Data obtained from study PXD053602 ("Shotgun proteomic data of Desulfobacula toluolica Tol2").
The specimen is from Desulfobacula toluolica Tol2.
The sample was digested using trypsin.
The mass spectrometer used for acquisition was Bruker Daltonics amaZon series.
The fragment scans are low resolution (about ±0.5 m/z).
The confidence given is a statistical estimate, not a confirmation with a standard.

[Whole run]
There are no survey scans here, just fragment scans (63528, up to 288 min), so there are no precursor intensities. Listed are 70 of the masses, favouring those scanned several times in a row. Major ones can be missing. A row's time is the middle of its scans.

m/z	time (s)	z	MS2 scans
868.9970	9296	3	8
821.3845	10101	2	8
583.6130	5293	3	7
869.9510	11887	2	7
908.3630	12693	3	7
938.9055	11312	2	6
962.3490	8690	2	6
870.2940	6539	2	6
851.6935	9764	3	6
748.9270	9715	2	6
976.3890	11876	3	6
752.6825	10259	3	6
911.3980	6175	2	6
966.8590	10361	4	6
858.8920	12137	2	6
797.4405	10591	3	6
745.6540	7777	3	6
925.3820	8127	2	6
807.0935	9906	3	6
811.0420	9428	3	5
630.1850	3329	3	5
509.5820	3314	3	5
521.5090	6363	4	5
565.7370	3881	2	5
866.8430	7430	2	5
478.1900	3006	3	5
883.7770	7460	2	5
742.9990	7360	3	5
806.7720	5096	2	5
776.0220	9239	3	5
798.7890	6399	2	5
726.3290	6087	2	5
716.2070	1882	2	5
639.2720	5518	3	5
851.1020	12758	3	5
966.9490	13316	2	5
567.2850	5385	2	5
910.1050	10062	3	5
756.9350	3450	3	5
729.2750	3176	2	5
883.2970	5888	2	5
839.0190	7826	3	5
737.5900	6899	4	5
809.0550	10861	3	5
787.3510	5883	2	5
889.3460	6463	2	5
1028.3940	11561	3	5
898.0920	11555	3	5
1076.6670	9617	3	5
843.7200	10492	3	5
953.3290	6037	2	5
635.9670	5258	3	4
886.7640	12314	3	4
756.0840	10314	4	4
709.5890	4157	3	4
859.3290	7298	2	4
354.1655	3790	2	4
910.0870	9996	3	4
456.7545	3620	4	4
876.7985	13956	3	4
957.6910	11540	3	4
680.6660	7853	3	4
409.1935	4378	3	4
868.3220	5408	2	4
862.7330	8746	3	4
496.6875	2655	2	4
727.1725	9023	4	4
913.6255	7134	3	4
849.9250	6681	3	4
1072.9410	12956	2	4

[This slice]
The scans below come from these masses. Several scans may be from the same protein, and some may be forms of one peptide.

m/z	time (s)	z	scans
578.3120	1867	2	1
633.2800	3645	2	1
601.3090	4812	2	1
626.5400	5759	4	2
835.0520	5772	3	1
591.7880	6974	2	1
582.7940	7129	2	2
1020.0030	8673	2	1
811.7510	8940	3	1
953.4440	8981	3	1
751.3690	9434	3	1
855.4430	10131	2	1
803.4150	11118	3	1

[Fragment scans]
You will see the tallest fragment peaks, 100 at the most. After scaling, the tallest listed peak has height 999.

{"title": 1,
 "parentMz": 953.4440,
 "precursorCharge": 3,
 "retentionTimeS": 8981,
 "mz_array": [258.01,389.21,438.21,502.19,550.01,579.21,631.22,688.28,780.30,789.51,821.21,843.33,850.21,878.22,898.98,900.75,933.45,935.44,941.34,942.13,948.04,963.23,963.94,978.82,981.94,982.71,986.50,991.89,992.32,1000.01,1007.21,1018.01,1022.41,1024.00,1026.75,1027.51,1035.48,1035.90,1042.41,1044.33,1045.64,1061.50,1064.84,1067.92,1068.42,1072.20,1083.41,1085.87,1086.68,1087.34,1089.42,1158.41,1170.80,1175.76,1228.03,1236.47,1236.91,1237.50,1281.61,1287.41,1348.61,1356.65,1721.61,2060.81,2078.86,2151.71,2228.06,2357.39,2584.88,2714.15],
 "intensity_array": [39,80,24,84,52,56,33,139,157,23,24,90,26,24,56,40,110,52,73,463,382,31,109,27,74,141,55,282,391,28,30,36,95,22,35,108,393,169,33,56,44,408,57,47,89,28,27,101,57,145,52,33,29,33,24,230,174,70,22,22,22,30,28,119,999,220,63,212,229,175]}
What each peak is: y2-H2O 258.01, y3 389.21, y4 502.19, y5 631.22, y6 688.28, b6 780.30, y7 789.51, b16^2+ 898.98, y9 933.45, b17^2+ 963.23, b18^2+ or y19^2+ 991.89, b19^2+ 1035.48, b20^2+ 1085.87, y21^2+ 1089.42, y23-NH3^2+ 1236.47, b25^2+ 1356.65, y20-H2O 2060.81, y20 2078.86, b21 2228.06
Putative peptide: RVDYFVPDMGDGAEMLEGSTGEIIEK [99%]
Protein: EtfB3: electron transfer flavoprotein, beta subunit (etfB3, K0N581)

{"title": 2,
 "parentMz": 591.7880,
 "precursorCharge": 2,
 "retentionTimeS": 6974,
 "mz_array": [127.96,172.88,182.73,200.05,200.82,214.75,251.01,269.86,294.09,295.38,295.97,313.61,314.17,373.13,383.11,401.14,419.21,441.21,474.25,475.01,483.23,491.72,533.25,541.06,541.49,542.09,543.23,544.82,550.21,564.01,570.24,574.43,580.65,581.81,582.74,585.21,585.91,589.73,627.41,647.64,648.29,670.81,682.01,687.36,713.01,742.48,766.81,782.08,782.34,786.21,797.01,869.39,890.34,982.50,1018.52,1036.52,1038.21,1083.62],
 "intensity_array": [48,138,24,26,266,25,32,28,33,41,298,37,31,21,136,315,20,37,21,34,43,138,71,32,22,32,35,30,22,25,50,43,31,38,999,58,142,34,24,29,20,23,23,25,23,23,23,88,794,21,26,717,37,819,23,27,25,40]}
What each peak is: y2 294.09, b3 314.17, a4 373.13, b4-H2O 383.11, b4 401.14, y3 441.21, y8^2+ 491.72, y4 570.24, precursor-H2O^2+ 582.74, b7 742.48, y6 782.34, y7 869.39, y8 982.50, b9-H2O 1018.52, b9 1036.52, y9 1083.62
Putative peptide: VTLSPDEFFK [99%]
Protein: BamE1: predicted heterodisulfide reductase, iron-sulfur subunit A (bamE1, K0NCX2)

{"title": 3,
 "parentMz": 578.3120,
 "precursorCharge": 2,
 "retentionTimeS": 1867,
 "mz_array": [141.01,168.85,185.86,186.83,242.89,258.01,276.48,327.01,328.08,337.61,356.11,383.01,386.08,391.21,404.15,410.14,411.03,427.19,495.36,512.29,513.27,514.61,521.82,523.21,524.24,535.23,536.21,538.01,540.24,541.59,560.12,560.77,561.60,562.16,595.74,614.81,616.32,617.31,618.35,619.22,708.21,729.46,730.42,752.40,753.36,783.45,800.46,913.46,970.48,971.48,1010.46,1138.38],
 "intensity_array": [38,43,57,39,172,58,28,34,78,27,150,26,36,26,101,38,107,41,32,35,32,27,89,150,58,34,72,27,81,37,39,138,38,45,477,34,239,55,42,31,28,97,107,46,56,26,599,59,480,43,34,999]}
What each peak is: b2-NH3 168.85, b2 185.86, b3 242.89, y2-H2O 258.01, a4 328.08, b4 356.11, y3-H2O 386.08, y3 404.15, b5-NH3 410.14, b5 427.19, b6-NH3 523.21, b6-NH3 iso1 524.24, b6 540.24, y5 616.32, y5 iso1 617.31, y6 729.46, b8 752.40, y7-NH3 783.45, y7 800.46, y8 913.46, y9 970.48, y9 iso1 971.48
Putative peptide: NAGIALPDKEK [99%]
Protein: Predicted ABC-type molybdate/tungstate transporter, periplasmic substrate binding protein (TOL2_C08620, K0NE07)

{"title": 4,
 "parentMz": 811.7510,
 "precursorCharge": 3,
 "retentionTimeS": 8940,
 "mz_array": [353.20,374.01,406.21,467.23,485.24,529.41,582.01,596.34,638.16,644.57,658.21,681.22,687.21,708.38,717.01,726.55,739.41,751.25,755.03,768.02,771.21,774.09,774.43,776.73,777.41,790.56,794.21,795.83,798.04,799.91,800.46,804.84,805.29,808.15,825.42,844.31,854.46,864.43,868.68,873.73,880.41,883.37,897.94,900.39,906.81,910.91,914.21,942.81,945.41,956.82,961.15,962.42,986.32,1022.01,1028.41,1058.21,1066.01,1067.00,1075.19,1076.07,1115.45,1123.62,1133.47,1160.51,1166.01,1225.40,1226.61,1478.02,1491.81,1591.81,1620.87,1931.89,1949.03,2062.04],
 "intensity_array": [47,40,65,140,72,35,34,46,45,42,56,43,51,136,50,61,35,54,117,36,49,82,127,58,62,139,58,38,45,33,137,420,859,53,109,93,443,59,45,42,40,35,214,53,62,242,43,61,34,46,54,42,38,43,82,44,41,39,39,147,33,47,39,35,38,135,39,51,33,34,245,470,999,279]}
What each peak is: b5-H2O 467.23, b5 485.24, b6-NH3 596.34, b7-H2O 708.38, y20^3+ 755.03, y21^3+ 774.43, y14-H2O^2+ 795.83, y14^2+ 805.29, b8 825.42, b16^2+ or y7-NH3 844.31, y15^2+ 854.46, b9-H2O 864.43, b17-H2O^2+ 883.37, y16^2+ 910.91, y8-NH3 945.41, y8 962.42, y19-H2O^2+ 1066.01, y19^2+ 1075.19, y21^2+ 1160.51, b12 1225.40, y17-NH3 1931.89, y17 1949.03, y18 2062.04
Putative peptide: LGNSIQIVGDDIFVTNPDIFKK [99%]
Protein: Enolase (eno, K0N7R0)

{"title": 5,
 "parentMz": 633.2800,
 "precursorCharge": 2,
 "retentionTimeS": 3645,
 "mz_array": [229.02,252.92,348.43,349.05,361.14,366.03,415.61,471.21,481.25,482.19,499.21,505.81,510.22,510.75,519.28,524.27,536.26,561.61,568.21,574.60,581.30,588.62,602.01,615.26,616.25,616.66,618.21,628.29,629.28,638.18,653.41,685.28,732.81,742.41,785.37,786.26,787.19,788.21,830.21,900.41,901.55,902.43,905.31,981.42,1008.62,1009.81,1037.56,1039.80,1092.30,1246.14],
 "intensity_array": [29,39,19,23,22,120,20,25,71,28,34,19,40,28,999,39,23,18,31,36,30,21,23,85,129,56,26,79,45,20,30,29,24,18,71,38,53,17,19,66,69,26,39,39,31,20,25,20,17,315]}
What each peak is: b2 229.02, y2 361.14, b3 366.03, b4 481.25, b4 iso1 482.19, y8^2+ 519.28, y3 524.27, y4 581.30, b5 628.29, b6 685.28, b7 742.41, y6 785.37, y6 iso1 786.26, y7 900.41, b8 905.31, y8 1037.56
Putative peptide: VEHDFGGYWR [99%]
Protein: Conserved uncharacterized protein (TOL2_C33880, K0NLD9)

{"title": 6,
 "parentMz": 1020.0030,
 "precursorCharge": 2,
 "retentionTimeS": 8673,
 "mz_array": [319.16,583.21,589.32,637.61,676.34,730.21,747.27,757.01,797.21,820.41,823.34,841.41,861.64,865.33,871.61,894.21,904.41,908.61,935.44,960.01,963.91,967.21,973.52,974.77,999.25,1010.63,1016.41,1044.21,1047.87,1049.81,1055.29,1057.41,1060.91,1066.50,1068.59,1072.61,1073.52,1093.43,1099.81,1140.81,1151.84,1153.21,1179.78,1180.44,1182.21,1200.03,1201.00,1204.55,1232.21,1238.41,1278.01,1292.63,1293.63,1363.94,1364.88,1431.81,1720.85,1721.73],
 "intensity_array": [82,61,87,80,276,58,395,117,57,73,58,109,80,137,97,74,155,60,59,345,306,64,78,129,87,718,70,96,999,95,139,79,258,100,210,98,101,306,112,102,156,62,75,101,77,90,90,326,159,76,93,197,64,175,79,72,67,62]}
What each peak is: y3 319.16, y6 589.32, y7 676.34, y8-NH3 730.21, y8 747.27, b8 823.34, y10 973.52, precursor-H2O^2+ 1010.63, b11 1066.50, y11 1072.61, b13 1292.63, b13 iso1 1293.63, b18 1720.85, b18 iso1 1721.73
Putative peptide: GFVFDDAASGVILASNGVTAK [90%]
Protein: Conserved uncharacterized protein (TOL2_C33880, K0NLD9)

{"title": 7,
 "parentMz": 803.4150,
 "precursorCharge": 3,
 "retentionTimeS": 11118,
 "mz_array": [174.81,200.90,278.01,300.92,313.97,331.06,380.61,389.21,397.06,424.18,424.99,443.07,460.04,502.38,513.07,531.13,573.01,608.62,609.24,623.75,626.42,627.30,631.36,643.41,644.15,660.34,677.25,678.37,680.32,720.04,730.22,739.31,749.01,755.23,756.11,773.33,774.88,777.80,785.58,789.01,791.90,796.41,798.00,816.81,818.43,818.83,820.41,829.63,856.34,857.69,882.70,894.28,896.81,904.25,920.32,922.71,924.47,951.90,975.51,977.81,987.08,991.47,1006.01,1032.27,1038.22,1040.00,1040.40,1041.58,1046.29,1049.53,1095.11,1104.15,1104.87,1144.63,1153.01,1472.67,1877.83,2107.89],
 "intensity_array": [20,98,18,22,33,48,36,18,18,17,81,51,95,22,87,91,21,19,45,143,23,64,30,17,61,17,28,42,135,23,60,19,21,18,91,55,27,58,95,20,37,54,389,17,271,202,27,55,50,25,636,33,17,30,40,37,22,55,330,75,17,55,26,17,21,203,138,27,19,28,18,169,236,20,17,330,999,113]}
What each peak is: y3 300.92, b3-NH3 313.97, b3 331.06, b4-NH3 443.07, b4 460.04, b5-H2O 513.07, b5 531.13, y12^2+ 623.75, b6 644.15, y6 677.25, y13^2+ 680.32, b7-NH3 756.11, b7 773.33, y15^2+ 818.43, y16^2+ 882.70, y18^2+ 975.51, y19^2+ 1040.00, b9 1049.53, y20^2+ 1104.15, y14 1472.67, y17 1877.83, b19 2107.89
Putative peptide: SNEEALEYIINAIEAAGYRPGK [99%]
Protein: Enolase (eno, K0N7R0)

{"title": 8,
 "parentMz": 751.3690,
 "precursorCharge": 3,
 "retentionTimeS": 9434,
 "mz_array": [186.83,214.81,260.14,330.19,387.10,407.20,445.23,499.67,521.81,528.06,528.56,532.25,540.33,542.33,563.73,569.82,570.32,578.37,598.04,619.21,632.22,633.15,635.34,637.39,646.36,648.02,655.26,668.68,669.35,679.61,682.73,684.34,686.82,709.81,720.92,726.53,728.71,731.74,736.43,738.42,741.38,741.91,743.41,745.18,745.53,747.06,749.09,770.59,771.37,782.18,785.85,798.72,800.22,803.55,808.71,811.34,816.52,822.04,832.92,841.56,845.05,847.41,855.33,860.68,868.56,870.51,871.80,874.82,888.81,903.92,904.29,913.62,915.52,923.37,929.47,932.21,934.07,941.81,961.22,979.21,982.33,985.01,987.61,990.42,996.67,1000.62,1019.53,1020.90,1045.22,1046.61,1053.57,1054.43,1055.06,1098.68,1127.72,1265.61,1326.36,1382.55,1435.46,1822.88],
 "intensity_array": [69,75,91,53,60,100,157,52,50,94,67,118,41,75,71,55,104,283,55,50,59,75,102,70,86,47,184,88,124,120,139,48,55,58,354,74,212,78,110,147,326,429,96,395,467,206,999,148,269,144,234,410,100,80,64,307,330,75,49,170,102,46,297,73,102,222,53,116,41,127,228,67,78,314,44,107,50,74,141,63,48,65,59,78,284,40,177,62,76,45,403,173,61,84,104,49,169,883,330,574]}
What each peak is: y2 260.14, y4 445.23, y5 532.25, b6 619.21, y6 646.36, b13^2+ 668.68, y7-H2O 741.38, precursor-H2O^3+ 745.18, b15^2+ 747.06, b16^2+ 803.55, y8 816.52, b17^2+ 860.68, y17^2+ 874.82, b18^2+ 904.29, y9 915.52, b19-H2O^2+ 923.37, b20-H2O^2+ 987.61, b20^2+ 996.67, b10-H2O 1019.53, b12 1265.61, b14 1435.46
Putative peptide: SGETEDSFIADLAVGINSGQIK isolated at M+1 [85%]; or something unlisted [15%]
Protein: Enolase (eno, K0N7R0)

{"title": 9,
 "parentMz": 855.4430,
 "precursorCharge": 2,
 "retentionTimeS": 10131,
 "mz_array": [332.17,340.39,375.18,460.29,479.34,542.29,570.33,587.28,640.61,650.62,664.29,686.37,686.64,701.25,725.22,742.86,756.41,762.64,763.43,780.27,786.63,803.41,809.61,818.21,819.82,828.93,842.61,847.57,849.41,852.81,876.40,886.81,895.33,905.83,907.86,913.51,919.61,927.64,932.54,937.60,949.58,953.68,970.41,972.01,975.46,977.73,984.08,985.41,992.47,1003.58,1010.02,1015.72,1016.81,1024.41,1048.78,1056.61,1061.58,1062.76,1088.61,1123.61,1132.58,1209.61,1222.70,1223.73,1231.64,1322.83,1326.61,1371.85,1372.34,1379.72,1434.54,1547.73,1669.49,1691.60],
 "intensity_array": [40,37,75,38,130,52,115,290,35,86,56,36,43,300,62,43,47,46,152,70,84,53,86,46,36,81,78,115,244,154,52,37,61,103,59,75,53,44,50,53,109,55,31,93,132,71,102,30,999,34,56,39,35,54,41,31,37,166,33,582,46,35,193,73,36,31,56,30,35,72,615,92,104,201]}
What each peak is: y3 332.17, b3 375.18, a4 460.29, y4 479.34, b5-NH3 570.33, b5 587.28, y7-NH3 763.43, b8-NH3 913.51, y9-NH3 975.46, y9 992.47, b9 1061.58, y10 1123.61, b10 1132.58, y11 1222.70, y11 iso1 1223.73, b11 1231.64
Putative peptide: LFNIVMPDMAVFGQK [99%]
Protein: Pantothenate synthetase (panC, K0NQY2)

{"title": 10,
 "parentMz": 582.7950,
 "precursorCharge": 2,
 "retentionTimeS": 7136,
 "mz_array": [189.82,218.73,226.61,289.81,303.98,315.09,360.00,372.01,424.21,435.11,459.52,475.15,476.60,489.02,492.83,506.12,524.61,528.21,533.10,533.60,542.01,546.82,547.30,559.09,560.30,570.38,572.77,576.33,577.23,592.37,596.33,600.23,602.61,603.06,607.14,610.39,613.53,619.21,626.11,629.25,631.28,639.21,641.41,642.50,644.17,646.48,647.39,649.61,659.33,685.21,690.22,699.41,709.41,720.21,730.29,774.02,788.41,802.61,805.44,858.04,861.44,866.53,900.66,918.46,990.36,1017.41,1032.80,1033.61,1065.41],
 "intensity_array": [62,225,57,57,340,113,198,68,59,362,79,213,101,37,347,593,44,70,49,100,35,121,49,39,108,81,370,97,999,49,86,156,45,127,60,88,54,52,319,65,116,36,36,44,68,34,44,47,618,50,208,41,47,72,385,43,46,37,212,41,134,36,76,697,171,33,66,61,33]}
What each peak is: y2 303.98, b3 360.00, y3 435.11, b4 475.15, y4-NH3 489.02, y4 506.12, y5-H2O 559.09, b5-H2O 570.38, y5 577.23, a6 631.28, b6-H2O 641.41, b6 659.33, y6 690.22, b7 730.29, y7 805.44, b8 861.44, y8 918.46, b9 990.36, y9 1065.41
Putative peptide: VFLDLAAMER [99%]
Protein: Rbr6: putative rubrerythrin (rbr6, K0NJA7)

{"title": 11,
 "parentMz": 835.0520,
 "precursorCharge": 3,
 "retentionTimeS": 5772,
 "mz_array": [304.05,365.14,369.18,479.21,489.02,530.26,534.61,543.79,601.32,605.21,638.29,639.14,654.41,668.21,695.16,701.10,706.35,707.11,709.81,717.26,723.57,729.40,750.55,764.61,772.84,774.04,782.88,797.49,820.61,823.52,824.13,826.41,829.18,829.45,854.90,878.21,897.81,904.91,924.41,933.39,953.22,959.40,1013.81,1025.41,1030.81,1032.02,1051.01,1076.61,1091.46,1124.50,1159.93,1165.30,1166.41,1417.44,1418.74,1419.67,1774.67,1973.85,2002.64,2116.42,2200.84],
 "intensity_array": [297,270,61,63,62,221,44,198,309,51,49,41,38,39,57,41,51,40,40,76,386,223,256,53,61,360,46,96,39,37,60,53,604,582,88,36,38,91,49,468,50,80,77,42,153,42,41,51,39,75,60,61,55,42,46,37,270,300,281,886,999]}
What each peak is: y2 304.05, y6^2+ 365.14, b4-H2O 369.18, y8^2+ 479.21, y4 530.26, y9^2+ 543.79, y5 601.32, b7 638.29, b8 695.16, y19^3+ 706.35, y12^2+ 723.57, y6 729.40, y13^2+ 772.84, b15^2+ 774.04, y22^3+ 797.49, y7-H2O 826.41, precursor-H2O^3+ 829.18, y14^2+ 854.90, y15^2+ 904.91, y16-H2O^2+ 924.41, y16^2+ 933.39, b10 959.40, y18^2+ 1030.81, b21-H2O^2+ 1091.46, y20^2+ 1124.50, y21^2+ 1159.93, b22^2+ 1165.30, b14 1417.44, b17 1774.67, b19 1973.85, y17 2002.64
Putative peptide: LAAMGGHGTYVPFDEIDKAPEER [99%]
Protein: Elongation factor Tu (tuf2, K0NNP6)

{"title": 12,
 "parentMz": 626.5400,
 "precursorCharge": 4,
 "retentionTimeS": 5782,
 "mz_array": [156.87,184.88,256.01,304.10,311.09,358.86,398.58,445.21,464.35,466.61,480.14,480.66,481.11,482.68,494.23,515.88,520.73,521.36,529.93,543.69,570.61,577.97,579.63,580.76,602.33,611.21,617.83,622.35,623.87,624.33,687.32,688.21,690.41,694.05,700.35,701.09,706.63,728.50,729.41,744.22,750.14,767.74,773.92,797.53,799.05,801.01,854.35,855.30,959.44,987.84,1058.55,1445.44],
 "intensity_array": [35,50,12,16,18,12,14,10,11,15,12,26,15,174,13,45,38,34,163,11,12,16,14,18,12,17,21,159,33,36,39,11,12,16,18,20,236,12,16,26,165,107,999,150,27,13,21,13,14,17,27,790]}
The same neutral mass as scan 11, at another charge and at about the same time. The peaks in common include that scan's b15^2+, y19^3+ and y22^3+.
What each peak is: b2 184.88, y12^3+ 482.68, b11-H2O^2+ 520.73, y4 or b11^2+ 529.93, y18^3+ 687.32, y19^3+ 706.63, y20^3+ 750.14, y21-H2O^3+ 767.74, b15^2+ 773.92, y22^3+ 797.53, y14^2+ 854.35, y12 1445.44
Putative peptide: LAAMGGHGTYVPFDEIDKAPEER [99%]
Protein: Elongation factor Tu (tuf2, K0NNP6)

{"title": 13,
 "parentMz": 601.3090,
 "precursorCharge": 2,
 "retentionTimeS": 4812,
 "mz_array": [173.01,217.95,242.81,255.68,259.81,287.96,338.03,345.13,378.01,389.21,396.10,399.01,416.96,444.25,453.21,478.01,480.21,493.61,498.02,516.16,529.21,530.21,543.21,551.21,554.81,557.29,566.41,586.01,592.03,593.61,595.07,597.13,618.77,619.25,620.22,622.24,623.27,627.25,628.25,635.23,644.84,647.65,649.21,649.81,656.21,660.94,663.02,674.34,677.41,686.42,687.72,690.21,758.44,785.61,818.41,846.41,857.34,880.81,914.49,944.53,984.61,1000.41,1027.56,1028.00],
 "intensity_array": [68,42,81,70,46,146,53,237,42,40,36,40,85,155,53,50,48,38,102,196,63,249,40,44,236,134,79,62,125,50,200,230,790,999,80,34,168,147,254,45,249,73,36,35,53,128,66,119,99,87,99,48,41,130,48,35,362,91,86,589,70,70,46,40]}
What each peak is: b3 287.96, y3 345.13, a4 389.21, b4-H2O 399.01, b4 416.96, y4 444.25, b5 516.16, y5 557.29, b6-H2O 627.25, y6 686.42, b8 857.34, y8 914.49, b10 1027.56
Putative peptide: TGEEVEIVGIR [99%]
Protein: Elongation factor Tu (tuf2, K0NNP6)

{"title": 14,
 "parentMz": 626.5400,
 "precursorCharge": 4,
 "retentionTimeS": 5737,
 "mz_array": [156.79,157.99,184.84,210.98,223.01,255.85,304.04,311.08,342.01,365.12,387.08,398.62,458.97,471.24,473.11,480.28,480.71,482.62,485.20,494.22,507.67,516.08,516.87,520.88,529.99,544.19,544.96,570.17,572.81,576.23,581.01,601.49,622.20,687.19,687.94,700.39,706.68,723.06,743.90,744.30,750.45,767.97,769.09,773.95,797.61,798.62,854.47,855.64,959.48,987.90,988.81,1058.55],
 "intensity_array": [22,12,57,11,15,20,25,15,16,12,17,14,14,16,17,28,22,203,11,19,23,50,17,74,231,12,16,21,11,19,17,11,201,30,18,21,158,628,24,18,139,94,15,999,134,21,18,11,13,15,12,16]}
Same precursor as scan 12. Shared peaks include that scan's b2, b15^2+, y12^3+, y18^3+, y20^3+ and y22^3+.
What each peak is: b2 184.84, b3 255.85, y2 304.04, b10^2+ 480.28, y12^3+ 482.62, y4 529.99, precursor-H2O^4+ 622.20, y18^3+ 687.19, y12^2+ 723.06, y20^3+ 750.45, b15^2+ 773.95, y22^3+ 797.61
Putative peptide: LAAMGGHGTYVPFDEIDKAPEER [99%]
Protein: Elongation factor Tu (tuf2, K0NNP6)

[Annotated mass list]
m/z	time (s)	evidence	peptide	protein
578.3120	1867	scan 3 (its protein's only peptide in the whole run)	NAGIALPDKEK	Predicted ABC-type molybdate/tungstate transporter, periplasmic substrate binding protein (K0NE07) (rests on one peptide)
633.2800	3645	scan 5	VEHDFGGYWR	Conserved uncharacterized protein (K0NLD9)
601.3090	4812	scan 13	TGEEVEIVGIR	tuf2
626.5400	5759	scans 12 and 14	LAAMGGHGTYVPFDEIDKAPEER	tuf2
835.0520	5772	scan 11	LAAMGGHGTYVPFDEIDKAPEER	tuf2
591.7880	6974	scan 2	VTLSPDEFFK	bamE1
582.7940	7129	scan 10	VFLDLAAMER	rbr6
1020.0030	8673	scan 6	GFVFDDAASGVILASNGVTAK	Conserved uncharacterized protein (K0NLD9)
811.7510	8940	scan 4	LGNSIQIVGDDIFVTNPDIFKK	eno
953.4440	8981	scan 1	RVDYFVPDMGDGAEMLEGSTGEIIEK	etfB3
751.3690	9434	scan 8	SGETEDSFIADLAVGINSGQIK isolated at M+1	eno
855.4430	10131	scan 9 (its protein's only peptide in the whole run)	LFNIVMPDMAVFGQK	panC (rests on one peptide)
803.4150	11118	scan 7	SNEEALEYIINAIEAAGYRPGK	eno

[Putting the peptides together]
- Scans 4, 7 and 8: 3 peptides of Enolase (eno, K0N7R0). These scans cover residues 214-235, 303-324 and 367-388 of its 423 residues.
- Scans 5 and 6: 2 peptides of Conserved uncharacterized protein (TOL2_C33880, K0NLD9). These scans cover residues 24-33 and 131-151 of its 401 residues.
- Scans 11, 12, 13 and 14: 2 peptides of Elongation factor Tu (tuf2, K0NNP6). These scans cover residues 35-57 and 242-252 of its 397 residues.